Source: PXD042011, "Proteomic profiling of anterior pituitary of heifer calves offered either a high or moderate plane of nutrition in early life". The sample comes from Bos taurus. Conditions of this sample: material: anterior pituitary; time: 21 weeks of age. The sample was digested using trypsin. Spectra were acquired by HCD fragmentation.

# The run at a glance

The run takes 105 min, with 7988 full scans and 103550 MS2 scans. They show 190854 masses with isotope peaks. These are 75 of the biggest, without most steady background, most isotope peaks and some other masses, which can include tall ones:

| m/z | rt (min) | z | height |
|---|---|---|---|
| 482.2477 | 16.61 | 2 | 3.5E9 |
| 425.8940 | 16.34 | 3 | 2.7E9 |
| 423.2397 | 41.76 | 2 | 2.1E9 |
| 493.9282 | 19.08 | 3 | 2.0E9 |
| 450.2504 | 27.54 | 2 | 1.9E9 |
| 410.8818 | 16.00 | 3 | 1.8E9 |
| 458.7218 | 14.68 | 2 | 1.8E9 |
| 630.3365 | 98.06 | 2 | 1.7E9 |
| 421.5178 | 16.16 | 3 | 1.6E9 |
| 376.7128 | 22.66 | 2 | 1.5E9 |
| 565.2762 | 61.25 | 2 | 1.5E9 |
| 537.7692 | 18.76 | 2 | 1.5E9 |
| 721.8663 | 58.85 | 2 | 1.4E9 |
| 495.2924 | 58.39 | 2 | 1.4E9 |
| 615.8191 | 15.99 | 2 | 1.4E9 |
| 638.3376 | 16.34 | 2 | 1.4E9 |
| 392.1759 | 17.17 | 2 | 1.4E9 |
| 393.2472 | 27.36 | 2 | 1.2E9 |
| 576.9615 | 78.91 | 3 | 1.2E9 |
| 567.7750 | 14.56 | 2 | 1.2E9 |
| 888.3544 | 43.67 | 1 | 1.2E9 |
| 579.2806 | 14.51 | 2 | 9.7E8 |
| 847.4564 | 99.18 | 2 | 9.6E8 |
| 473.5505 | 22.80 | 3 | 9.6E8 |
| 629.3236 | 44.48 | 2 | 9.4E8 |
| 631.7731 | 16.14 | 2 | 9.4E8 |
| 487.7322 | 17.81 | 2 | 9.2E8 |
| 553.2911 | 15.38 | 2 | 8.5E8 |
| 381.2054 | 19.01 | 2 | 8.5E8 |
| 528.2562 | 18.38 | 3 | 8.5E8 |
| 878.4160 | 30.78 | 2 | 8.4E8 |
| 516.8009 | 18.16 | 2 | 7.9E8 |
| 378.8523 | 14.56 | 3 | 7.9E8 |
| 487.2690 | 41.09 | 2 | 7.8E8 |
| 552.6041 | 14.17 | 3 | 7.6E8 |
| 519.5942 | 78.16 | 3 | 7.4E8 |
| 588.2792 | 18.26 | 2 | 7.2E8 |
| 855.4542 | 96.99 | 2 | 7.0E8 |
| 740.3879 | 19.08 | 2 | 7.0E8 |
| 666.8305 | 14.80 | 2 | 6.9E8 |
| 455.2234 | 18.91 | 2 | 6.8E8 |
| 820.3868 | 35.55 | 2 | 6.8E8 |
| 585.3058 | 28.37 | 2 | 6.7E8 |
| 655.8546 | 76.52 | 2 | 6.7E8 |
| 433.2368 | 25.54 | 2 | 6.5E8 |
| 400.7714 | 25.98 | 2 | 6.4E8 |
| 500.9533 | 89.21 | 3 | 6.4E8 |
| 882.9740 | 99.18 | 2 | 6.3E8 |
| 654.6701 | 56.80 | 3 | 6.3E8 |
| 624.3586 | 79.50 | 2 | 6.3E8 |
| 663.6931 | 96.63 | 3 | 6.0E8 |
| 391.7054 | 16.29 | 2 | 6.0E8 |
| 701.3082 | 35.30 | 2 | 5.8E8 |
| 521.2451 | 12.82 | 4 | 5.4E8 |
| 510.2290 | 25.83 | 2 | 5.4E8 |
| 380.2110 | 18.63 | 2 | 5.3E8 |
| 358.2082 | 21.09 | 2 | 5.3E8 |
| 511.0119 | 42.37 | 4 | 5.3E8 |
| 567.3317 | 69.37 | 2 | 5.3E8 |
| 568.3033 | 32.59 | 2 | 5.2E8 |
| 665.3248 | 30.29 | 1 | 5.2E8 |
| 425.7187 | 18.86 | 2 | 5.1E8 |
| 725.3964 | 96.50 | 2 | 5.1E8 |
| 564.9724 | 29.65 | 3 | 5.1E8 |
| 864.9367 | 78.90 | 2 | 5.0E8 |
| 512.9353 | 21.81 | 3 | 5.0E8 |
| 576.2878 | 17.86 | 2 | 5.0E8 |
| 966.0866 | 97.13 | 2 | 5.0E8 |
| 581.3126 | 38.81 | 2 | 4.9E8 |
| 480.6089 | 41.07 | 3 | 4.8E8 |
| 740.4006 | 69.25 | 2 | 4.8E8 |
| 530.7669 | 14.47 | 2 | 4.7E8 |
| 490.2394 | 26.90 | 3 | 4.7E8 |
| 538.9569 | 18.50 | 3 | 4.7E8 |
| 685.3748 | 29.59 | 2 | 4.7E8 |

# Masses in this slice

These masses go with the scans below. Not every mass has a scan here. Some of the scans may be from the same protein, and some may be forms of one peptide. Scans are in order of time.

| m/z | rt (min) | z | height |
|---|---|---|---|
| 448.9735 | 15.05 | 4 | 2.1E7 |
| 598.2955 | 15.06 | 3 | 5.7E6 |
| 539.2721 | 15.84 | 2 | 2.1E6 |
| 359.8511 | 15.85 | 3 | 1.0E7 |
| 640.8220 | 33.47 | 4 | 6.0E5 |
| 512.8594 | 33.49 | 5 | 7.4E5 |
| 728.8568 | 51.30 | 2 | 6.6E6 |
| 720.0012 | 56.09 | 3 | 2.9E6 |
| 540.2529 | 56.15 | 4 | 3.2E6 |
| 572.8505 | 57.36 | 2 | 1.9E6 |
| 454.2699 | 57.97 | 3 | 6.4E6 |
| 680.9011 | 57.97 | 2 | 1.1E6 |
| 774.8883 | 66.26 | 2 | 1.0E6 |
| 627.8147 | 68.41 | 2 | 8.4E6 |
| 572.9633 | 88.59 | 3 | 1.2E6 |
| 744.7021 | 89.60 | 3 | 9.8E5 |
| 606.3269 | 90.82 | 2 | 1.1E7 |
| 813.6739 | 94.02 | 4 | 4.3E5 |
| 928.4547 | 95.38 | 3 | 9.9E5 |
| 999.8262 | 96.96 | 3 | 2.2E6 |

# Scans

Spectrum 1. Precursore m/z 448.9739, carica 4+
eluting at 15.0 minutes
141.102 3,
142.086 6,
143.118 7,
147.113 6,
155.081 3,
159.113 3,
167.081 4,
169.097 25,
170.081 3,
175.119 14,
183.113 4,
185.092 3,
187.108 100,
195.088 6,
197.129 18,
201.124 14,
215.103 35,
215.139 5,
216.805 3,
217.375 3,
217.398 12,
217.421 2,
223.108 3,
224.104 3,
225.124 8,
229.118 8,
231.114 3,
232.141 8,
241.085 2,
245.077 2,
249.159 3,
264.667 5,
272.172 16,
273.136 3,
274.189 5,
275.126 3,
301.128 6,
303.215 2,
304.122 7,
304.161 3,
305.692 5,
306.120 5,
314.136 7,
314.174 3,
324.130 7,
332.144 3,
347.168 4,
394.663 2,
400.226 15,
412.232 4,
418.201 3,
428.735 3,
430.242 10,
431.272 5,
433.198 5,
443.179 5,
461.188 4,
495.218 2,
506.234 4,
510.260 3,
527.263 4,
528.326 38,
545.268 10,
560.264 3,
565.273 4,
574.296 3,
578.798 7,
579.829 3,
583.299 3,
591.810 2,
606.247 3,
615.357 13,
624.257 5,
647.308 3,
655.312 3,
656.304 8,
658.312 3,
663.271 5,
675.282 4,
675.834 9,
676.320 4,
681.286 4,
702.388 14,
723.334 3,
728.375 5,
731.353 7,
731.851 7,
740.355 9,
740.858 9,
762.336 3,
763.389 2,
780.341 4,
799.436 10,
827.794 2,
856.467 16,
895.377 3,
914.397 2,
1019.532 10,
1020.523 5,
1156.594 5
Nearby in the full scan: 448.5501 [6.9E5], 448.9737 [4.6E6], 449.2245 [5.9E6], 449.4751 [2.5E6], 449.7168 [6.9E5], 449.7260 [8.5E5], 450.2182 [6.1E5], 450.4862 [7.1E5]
Rank 1: VDVEGHHYGPSSPQRK - secure
Fragment assignments: 147.113 y1, 155.081 internal GP, 167.081 internal PS-H2O, 185.092 internal PS, 187.108 a2, 195.088 internal GH, 201.124 internal VE-CO, 215.103 b2, 229.118 internal VE, 264.667 y4²⁺, 273.136 internal HY-CO, 275.126 internal HH, 301.128 internal HY, 303.215 y2, 306.120 internal EGH-H2O, 314.174 b3, 324.130 internal EGH, 400.226 y7²⁺, 428.735 y8²⁺, 431.272 y3, 461.188 internal EGHH, 510.260 y9²⁺, 528.326 y4, 565.273 y15³⁺, 578.798 y10²⁺, 615.357 y5, 675.834 y12²⁺, 702.388 y6, 731.353 y13-H2O²⁺, 731.851 y13-NH3²⁺, 740.355 y13²⁺, 740.858 y13²⁺ isotope, 799.436 y7, 856.467 y8, 1019.532 y9, 1156.594 y10

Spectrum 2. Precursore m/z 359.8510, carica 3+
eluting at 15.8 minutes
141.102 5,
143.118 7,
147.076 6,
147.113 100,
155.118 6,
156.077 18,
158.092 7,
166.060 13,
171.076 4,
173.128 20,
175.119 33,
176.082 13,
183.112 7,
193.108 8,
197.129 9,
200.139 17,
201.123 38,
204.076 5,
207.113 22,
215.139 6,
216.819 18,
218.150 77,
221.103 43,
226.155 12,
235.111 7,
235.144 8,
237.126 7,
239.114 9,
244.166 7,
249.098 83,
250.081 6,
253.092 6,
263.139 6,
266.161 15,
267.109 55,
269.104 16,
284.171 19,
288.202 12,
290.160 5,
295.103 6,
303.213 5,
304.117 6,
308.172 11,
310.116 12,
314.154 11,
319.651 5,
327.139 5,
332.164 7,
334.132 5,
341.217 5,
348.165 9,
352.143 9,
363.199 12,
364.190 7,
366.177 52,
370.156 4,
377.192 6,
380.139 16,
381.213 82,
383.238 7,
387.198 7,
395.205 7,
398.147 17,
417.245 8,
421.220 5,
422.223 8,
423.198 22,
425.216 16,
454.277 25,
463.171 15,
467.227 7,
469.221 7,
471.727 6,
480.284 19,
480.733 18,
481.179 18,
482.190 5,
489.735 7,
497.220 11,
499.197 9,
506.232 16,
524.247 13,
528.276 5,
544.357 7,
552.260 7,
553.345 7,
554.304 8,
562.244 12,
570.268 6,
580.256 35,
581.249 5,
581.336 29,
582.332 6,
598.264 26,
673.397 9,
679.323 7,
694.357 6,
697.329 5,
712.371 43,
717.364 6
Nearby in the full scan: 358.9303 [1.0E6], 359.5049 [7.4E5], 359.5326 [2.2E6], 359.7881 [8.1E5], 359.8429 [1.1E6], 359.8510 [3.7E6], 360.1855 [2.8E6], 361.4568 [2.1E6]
Rank 1: VEHMTVYAK - secure
Fragment assignments: 147.113 y1, 200.139 y2-H2O, 201.123 a2, 218.150 y2, 314.154 internal MTV-H2O, 332.164 internal MTV, 348.165 b3-H2O, 352.143 internal HMT-H2O, 364.190 y3-NH3, 366.177 b3, 370.156 internal HMT, 380.139 internal EHM-H2O, 381.213 y3, 398.147 internal EHM, 425.216 y7²⁺, 469.221 a4, 480.284 y4, 480.733 y8-H2O²⁺, 489.735 y8²⁺, 497.220 b4, 499.197 internal EHMT, 570.268 a5, 580.256 b5-H2O, 581.336 y5, 598.264 b5, 679.323 b6-H2O, 694.357 y6-H2O, 697.329 b6, 712.371 y6

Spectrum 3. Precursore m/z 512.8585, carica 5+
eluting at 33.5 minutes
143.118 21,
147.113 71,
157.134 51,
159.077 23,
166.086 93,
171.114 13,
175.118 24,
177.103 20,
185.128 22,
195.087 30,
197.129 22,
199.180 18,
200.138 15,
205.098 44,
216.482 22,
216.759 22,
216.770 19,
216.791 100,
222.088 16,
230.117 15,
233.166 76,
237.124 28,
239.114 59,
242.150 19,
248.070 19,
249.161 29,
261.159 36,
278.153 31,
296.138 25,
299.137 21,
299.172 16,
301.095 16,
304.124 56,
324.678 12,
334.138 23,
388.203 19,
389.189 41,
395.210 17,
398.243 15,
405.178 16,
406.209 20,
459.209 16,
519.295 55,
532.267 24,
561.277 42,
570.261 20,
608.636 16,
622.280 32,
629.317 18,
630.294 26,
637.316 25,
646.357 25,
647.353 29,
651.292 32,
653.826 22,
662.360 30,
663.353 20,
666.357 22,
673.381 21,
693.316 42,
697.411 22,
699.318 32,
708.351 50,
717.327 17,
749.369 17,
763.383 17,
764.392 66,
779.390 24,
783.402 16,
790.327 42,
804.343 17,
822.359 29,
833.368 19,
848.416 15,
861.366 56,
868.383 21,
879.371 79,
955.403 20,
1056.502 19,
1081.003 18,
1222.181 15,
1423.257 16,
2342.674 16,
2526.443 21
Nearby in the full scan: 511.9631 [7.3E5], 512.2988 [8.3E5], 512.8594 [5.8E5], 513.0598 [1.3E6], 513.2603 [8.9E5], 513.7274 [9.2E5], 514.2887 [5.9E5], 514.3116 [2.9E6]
Rank 1: THGVHMVLNHQGRPSGDAFIQMK - secure
Fragment assignments: 147.113 y1, 239.114 b2, 278.153 y2, 296.138 b3, 388.203 y3-H2O, 389.189 y3-NH3, 395.210 b4, 406.209 y3, 519.295 y4, 532.267 b5, 608.636 b17³⁺, 653.826 y12²⁺, 666.357 y5

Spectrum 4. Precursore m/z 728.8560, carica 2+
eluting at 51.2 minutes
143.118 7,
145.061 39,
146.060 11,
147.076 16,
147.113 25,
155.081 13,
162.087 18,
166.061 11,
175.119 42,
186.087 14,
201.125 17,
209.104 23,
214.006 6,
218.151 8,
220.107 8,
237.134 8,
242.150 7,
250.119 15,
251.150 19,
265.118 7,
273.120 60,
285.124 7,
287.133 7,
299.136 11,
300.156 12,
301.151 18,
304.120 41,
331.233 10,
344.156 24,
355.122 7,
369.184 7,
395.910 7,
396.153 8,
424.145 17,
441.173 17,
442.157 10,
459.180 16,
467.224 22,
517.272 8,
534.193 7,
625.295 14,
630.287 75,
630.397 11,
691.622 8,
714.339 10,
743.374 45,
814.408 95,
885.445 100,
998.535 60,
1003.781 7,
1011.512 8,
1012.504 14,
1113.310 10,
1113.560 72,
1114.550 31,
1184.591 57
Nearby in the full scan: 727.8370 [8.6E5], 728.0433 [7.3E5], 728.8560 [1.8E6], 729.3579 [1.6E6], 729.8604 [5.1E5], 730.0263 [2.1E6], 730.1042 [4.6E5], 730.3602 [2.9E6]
Rank 1: SGQADLAAIYYER - secure
Fragment assignments: 145.061 b2, 175.119 y1, 186.087 internal GQ, 273.120 b3, 287.133 y2-NH3, 300.156 internal ADL, 344.156 b4, 441.173 b5-H2O, 442.157 b5-NH3, 459.180 b5, 467.224 y3, 625.295 b7-H2O, 630.287 y4, 714.339 b8, 743.374 y5, 814.408 y6, 885.445 y7, 998.535 y8, 1113.560 y9, 1184.591 y10

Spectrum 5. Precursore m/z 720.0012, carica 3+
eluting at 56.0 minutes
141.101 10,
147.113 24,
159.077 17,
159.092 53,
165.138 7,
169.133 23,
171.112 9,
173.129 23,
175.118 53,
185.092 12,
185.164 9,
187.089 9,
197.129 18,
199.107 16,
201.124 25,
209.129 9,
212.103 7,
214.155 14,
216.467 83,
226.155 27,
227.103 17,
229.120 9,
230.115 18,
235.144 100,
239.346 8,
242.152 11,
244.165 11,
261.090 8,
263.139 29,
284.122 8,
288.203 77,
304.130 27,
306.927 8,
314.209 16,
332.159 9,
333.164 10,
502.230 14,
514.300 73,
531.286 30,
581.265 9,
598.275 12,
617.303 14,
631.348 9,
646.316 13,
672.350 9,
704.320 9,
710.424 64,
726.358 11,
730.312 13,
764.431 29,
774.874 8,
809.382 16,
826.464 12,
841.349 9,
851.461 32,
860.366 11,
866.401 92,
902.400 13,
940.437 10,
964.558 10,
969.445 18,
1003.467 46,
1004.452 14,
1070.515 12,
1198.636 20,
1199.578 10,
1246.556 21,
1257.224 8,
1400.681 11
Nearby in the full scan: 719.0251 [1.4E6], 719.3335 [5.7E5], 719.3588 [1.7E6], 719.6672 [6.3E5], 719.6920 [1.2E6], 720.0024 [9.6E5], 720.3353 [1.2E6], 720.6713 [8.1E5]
Rank 1: KPEGWQWGWHGYDNELR - secure
Fragment assignments: 159.092 imm W, 175.118 y1, 209.129 y3²⁺, 226.155 b2, 284.122 internal PEG, 288.203 y2, 502.230 y8²⁺, 531.286 y4, 581.265 b5-NH3, 646.316 y5, 726.358 b6, 809.382 y6, 866.401 y7, 902.400 y14²⁺, 969.445 b8, 1003.467 y8, 1246.556 y10

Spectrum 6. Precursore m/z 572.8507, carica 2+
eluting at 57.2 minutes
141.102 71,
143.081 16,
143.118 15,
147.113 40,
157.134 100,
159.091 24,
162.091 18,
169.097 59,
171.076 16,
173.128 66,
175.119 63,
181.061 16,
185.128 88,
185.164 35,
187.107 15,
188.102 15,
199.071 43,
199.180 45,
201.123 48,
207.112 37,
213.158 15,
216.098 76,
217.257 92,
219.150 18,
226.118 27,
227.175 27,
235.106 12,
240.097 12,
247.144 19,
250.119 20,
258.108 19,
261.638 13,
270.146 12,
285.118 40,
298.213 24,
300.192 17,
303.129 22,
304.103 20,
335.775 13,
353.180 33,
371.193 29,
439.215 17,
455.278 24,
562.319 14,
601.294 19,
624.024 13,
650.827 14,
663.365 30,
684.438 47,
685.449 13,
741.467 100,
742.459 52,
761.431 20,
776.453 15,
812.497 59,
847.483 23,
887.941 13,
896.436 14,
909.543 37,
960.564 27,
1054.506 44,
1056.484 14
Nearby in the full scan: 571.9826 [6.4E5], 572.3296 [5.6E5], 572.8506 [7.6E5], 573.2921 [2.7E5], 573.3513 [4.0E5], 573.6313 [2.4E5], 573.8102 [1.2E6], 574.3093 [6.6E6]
Rank 1: AILALTSTLNK - secure
Fragment assignments: 147.113 y1, 157.134 a2, 185.128 b2, 298.213 b3, 562.319 y5, 663.365 y6, 776.453 y7, 847.483 y8, 960.564 y9

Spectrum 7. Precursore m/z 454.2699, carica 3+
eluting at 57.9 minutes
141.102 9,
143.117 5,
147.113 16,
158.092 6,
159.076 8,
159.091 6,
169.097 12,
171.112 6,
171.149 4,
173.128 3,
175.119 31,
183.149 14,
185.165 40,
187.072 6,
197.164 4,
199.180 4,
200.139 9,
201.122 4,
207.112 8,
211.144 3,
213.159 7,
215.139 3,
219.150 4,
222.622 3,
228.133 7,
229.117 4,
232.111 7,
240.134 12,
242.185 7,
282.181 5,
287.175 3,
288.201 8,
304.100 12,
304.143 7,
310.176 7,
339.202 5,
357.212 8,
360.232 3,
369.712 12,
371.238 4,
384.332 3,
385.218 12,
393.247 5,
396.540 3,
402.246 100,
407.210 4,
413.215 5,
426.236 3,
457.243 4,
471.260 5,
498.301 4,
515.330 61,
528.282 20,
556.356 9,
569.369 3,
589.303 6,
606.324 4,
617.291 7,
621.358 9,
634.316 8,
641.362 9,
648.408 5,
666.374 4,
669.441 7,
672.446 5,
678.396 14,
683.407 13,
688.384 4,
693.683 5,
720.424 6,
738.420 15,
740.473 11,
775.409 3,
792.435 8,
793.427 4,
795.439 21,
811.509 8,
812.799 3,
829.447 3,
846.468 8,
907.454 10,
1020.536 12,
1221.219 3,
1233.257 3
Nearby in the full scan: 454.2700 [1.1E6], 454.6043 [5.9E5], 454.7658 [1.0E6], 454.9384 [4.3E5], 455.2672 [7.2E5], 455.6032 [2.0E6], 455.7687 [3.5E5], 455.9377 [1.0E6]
Rank 1: VIKLDNYINLR - secure
Fragment assignments: 158.092 y1-NH3, 175.119 y1, 185.165 a2, 200.139 internal IN-CO, 201.122 internal LD-CO, 213.159 b2, 228.133 internal IN, 229.117 internal LD, 242.185 internal IK, 288.201 y2, 357.212 internal KLD, 385.218 y3-NH3, 402.246 y3, 498.301 y4-NH3, 515.330 y4, 569.369 b5, 666.374 b6-NH3, 678.396 y5, 683.407 b6, 775.409 y6-NH3, 792.435 y6, 829.447 b7-NH3, 846.468 b7, 907.454 y7, 1020.536 y8

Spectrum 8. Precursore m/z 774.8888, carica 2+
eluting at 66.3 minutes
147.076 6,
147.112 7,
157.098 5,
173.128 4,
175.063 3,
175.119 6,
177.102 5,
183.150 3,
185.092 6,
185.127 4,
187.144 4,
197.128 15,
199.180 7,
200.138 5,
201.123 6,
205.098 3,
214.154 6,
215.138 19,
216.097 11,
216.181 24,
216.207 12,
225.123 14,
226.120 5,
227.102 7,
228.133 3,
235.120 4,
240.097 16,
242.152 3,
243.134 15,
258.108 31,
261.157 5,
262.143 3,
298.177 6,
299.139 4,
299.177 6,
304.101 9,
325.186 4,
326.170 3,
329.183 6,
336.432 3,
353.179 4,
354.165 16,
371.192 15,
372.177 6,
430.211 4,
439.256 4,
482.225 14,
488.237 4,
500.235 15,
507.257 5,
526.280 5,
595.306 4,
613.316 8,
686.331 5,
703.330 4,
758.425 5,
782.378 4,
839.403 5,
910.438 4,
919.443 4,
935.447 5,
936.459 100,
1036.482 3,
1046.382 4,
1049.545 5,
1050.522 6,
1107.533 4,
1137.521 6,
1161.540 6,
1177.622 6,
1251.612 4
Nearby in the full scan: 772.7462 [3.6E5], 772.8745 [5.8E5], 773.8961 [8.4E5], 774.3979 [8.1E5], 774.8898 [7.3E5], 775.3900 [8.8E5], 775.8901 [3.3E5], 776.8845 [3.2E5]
Rank 1: ELEQIPGFQC(cam)LSK - secure
Fragment assignments: 147.112 y1, 173.128 internal LS-CO, 177.102 internal GF-CO, 201.123 internal LS, 205.098 internal GF, 215.138 a2, 225.123 b2-H2O, 240.097 internal EQ-H2O, 243.134 b2, 258.108 internal EQ, 353.179 internal LEQ-H2O, 354.165 b3-H2O, 371.192 internal LEQ, 372.177 b3, 482.225 b4-H2O, 500.235 b4, 507.257 y4, 595.306 b5-H2O, 613.316 b5, 782.378 y6, 839.403 y7, 919.443 y8-NH3, 936.459 y8, 1049.545 y9, 1177.622 y10

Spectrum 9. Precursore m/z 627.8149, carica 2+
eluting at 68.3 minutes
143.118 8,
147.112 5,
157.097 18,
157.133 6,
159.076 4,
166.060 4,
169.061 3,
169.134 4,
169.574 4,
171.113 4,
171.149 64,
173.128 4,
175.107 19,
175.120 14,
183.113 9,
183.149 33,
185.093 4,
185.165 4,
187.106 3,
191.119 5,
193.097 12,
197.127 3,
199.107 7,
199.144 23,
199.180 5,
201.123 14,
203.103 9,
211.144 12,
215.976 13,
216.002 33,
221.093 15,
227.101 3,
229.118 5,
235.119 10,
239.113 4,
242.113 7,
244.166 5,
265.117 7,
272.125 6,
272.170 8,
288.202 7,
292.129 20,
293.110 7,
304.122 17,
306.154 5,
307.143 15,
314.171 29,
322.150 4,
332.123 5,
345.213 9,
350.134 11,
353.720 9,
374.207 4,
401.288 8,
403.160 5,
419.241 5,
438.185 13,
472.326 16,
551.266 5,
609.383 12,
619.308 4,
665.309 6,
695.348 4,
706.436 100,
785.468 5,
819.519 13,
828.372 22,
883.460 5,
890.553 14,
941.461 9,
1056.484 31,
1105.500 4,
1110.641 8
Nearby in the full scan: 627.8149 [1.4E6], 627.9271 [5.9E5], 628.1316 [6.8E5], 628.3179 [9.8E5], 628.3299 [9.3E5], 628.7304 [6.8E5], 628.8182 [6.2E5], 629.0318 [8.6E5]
Rank 1: VVDIYNLMC(cam)K - secure
Fragment assignments: 147.112 y1, 171.149 a2, 199.144 b2, 307.143 y2, 314.171 b3, 438.185 y3, 551.266 y4, 665.309 y5, 828.372 y6, 941.461 y7, 1056.484 y8

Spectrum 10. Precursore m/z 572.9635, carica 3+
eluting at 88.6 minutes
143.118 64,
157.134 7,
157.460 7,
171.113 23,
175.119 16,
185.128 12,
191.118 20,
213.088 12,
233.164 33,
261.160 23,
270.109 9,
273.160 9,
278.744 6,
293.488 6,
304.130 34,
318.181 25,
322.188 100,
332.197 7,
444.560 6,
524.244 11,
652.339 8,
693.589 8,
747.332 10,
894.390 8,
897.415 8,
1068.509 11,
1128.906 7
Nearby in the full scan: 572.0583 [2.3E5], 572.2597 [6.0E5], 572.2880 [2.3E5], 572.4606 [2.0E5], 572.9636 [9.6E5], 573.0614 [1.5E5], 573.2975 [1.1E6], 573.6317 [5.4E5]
Rank 1: GIFLAFGPDFKSDFR - secure
Fragment assignments: 143.118 a2, 157.134 internal LA-CO, 171.113 b2, 175.119 y1, 185.128 internal LA, 213.088 internal PD, 233.164 internal IF-CO, 261.160 internal IF, 270.109 internal GPD, 318.181 b3, 322.188 y2, 332.197 internal FLA, 524.244 y4, 652.339 y5, 897.415 y7-NH3, 1068.509 y9

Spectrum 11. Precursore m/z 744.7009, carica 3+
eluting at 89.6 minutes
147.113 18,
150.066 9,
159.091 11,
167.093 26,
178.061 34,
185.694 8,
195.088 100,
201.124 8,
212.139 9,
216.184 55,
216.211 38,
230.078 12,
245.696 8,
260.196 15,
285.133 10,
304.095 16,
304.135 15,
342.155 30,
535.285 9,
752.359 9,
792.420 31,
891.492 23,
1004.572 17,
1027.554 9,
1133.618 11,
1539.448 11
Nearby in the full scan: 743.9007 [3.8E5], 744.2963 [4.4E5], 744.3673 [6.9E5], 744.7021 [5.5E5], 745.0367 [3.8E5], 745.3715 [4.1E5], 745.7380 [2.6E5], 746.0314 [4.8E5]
Rank 1: GHFQNTEFHELVSAVGSMLK selected as M+1 - probable
Fragment assignments: 147.113 y1, 167.093 a2, 195.088 b2, 260.196 y2, 285.133 internal HF, 342.155 b3, 535.285 y5, 792.420 y8, 891.492 y9, 1004.572 y10, 1133.618 y11

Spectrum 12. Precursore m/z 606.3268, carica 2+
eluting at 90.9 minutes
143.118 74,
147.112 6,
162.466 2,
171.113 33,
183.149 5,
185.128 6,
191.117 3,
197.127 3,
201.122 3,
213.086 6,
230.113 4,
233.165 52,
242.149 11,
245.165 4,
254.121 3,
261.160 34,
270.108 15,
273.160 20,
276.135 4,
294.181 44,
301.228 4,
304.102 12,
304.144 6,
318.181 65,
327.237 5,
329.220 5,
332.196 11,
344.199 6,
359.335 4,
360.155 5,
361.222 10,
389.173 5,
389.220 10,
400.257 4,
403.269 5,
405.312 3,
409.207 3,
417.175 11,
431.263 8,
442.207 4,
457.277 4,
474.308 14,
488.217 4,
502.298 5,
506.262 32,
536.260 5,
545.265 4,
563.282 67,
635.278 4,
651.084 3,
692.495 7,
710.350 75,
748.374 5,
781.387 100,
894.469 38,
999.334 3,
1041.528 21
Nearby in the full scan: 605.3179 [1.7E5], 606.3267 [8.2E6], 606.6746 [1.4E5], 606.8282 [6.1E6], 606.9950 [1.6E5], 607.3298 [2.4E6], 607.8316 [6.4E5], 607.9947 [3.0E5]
Compared with scan 10, this peptide measures about 505.23 Da lighter. Recurring here: that scan's b2 and b3. Moved by the same mass: scan 10's y5 to 147.112 (y1 here), y9 to 563.282 (y5 here).
Rank 1: GIFLAFGPDFK - secure
Fragment assignments: 143.118 a2, 147.112 y1, 171.113 b2, 185.128 internal LA, 213.086 internal PD, 233.165 internal IF-CO, 261.160 internal IF, 270.108 internal GPD, 276.135 internal AFG, 294.181 y2, 318.181 b3, 332.196 internal FLA, 360.155 internal PDF, 389.220 internal LAFG, 403.269 a4, 409.207 y3, 417.175 internal FGPD, 431.263 b4, 474.308 a5, 502.298 b5, 506.262 y4, 545.265 y5-H2O, 563.282 y5, 710.350 y6, 781.387 y7, 894.469 y8, 1041.528 y9

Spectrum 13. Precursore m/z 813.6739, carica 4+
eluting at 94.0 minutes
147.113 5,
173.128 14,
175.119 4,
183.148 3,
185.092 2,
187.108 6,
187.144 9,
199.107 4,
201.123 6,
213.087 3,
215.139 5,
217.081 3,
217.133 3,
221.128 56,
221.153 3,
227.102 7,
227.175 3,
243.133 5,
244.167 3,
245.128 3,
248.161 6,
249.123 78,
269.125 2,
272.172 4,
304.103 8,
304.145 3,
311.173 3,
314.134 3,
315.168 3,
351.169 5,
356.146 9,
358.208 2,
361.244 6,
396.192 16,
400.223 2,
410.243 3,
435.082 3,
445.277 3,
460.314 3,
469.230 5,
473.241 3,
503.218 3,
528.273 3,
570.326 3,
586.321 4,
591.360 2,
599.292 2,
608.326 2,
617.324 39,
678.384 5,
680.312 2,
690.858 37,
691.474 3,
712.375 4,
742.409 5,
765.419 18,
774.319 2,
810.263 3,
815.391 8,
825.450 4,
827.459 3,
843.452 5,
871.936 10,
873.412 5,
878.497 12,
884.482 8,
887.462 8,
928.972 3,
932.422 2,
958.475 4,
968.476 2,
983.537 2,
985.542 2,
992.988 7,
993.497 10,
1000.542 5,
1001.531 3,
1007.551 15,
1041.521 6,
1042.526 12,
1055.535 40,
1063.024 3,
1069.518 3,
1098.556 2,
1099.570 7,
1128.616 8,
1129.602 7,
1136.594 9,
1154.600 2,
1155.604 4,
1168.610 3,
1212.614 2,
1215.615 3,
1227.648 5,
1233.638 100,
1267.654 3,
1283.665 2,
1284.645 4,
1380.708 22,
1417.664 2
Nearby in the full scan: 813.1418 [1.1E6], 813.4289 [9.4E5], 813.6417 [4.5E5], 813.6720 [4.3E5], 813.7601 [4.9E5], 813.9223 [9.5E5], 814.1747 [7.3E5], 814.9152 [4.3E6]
Rank 1: DRHRDFPDVLSGAYIIEVIPDTPAEAGGLK - probable
Fragment assignments: 147.113 y1, 445.277 y5, 528.273 y11²⁺, 680.312 b5, 742.409 y8, 815.391 b14²⁺, 825.450 y9-H2O, 843.452 y9, 871.936 b15²⁺, 884.482 y17-H2O²⁺, 958.475 y10, 992.988 b17²⁺, 993.497 b17²⁺ isotope, 1042.526 b18²⁺, 1055.535 y11, 1155.604 y23-H2O²⁺, 1168.610 y12

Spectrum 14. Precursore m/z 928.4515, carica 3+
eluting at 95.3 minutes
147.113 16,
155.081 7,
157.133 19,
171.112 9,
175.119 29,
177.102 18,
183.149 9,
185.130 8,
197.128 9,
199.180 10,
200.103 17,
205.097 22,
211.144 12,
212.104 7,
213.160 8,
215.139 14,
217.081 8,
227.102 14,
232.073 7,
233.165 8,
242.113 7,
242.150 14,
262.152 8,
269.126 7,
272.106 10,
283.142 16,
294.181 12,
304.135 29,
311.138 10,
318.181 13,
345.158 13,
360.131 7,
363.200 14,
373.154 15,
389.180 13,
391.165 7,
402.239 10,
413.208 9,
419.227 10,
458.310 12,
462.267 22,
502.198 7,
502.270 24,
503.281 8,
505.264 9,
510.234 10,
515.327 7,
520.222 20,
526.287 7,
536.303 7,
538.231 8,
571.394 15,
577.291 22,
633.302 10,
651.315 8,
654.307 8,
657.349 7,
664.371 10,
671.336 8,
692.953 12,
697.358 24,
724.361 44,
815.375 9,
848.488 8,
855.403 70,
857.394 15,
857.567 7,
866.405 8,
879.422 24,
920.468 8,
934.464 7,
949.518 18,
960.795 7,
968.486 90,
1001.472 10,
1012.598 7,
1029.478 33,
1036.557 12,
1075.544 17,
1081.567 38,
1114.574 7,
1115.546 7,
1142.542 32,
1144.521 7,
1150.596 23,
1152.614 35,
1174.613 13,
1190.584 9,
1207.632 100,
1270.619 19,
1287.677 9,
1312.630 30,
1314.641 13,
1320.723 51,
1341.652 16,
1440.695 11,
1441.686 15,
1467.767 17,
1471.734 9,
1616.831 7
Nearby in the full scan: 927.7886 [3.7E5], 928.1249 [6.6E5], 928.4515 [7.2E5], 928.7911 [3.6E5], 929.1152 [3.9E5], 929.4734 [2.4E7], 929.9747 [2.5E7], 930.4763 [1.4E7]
Rank 1: FGGLRDGYYIQAQC(cam)AVIM(ox)FDVTSR - secure
Fragment assignments: 175.119 y1, 177.102 a2, 205.097 b2, 262.152 y2, 363.200 y3, 462.267 y4, 577.291 y5, 671.336 b12²⁺, 724.361 y6, 815.375 b14²⁺, 866.405 b8, 879.422 y23³⁺, 1029.478 b9, 1114.574 a10, 1142.542 b10, 1270.619 b11, 1314.641 y11, 1341.652 b12

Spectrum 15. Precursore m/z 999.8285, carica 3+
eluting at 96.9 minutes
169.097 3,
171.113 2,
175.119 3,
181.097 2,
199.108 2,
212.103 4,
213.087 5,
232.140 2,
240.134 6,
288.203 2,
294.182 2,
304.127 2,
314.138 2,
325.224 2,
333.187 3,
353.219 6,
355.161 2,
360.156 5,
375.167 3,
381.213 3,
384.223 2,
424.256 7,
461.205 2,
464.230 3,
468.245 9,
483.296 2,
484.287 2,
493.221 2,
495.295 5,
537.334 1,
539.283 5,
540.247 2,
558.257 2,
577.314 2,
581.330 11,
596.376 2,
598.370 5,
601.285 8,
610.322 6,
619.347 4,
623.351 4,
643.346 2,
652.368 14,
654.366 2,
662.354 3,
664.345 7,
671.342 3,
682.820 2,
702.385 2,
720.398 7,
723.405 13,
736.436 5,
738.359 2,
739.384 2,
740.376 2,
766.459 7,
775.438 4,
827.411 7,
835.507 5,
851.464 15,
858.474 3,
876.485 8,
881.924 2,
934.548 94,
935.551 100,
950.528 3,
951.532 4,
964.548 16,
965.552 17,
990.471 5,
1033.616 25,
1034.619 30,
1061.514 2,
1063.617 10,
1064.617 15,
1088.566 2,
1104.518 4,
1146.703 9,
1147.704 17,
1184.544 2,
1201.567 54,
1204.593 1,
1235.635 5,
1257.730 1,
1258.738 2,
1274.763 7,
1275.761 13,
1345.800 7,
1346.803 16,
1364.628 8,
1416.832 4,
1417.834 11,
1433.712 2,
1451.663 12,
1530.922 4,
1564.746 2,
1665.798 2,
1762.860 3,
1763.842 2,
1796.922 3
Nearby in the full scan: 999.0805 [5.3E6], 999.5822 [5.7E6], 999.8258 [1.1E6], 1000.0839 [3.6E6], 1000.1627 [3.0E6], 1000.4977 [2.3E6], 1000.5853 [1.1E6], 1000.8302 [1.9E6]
Rank 1: GVKVDYLTPDFPTLSYPNYYSLMTGR - secure
Fragment assignments: 175.119 y1, 232.140 y2, 314.138 internal TPD, 333.187 y3, 360.156 internal PDF, 375.167 internal YPN, 461.205 internal TPDF, 464.230 y4, 558.257 internal PDFPT, 577.314 y5, 601.285 y10²⁺, 662.354 b6, 664.345 y6, 671.342 internal PDFPTL, 682.820 y11²⁺, 775.438 b7, 827.411 y7, 858.474 b8-H2O, 876.485 b8, 881.924 y15²⁺, 990.471 y8, 1061.514 y18²⁺, 1088.566 b10, 1104.518 y9, 1184.544 y10-NH3, 1201.567 y10, 1235.635 b11, 1364.628 y11, 1451.663 y12, 1564.746 y13, 1665.798 y14, 1762.860 y15, 1796.922 b16
Probable second peptide in the scan: LDPAALAAQLVPAPAPAAALR, charge 2, m/z 999.08; its peaks: 288.203 y2, 468.245 b5, 581.330 b6, 598.370 y6, 652.368 b7, 723.405 b8, 766.459 y8, 851.464 b9, 934.548 y10, 964.548 b10, 1033.616 y11, 1063.617 b11, 1146.703 y12, 1274.763 y13, 1345.800 y14, 1416.832 y15

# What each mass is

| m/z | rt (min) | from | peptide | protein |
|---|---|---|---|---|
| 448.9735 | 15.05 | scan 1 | VDVEGHHYGPSSPQRK | ENPP6 |
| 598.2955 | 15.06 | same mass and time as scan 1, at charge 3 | VDVEGHHYGPSSPQRK | ENPP6 |
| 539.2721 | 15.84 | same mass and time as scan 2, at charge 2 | VEHMTVYAK | ENPP6 |
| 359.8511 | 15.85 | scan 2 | VEHMTVYAK | ENPP6 |
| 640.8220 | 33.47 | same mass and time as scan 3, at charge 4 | THGVHMVLNHQGRPSGDAFIQMK | ESRP1 |
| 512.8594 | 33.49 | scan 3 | THGVHMVLNHQGRPSGDAFIQMK | ESRP1 |
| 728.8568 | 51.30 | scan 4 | SGQADLAAIYYER | ENPP6 |
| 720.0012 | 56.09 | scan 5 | KPEGWQWGWHGYDNELR | ENPP6 |
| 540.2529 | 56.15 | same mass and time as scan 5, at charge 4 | KPEGWQWGWHGYDNELR | ENPP6 |
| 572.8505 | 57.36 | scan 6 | AILALTSTLNK | OS9 |
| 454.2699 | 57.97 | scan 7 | VIKLDNYINLR | ENPP6 |
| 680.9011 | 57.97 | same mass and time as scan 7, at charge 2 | VIKLDNYINLR | ENPP6 |
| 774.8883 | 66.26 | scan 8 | ELEQIPGFQC(cam)LSK | RBBP9 |
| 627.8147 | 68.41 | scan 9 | VVDIYNLMC(cam)K | ENPP6 |
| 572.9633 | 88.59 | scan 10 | GIFLAFGPDFKSDFR | ENPP6 |
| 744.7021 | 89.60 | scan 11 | GHFQNTEFHELVSAVGSMLK selected as M+1 | RBBP9 |
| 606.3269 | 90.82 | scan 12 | GIFLAFGPDFK | ENPP6 |
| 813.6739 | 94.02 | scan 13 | DRHRDFPDVLSGAYIIEVIPDTPAEAGGLK | HTRA1 |
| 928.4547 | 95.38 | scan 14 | FGGLRDGYYIQAQC(cam)AVIM(ox)FDVTSR | a variant or close relative of RAN |
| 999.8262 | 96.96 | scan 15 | GVKVDYLTPDFPTLSYPNYYSLMTGR | ENPP6 |

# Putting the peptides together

- Scans 1, 2, 4, 5, 7, 9, 10, 12 and 15: 9 peptides of Glycerophosphocholine choline phosphodiesterase ENPP6 (ENPP6, F1N5C8). These scans cover residues 57-82, 179-207, 252-262, 293-301, 347-363, 367-381 and 387-396 of its 445 residues.
- Scans 8 and 11: 2 peptides of Serine hydrolase RBBP9 (RBBP9, A0AAA9SZ65). These scans cover residues 30-42 and 164-183 of its 186 residues.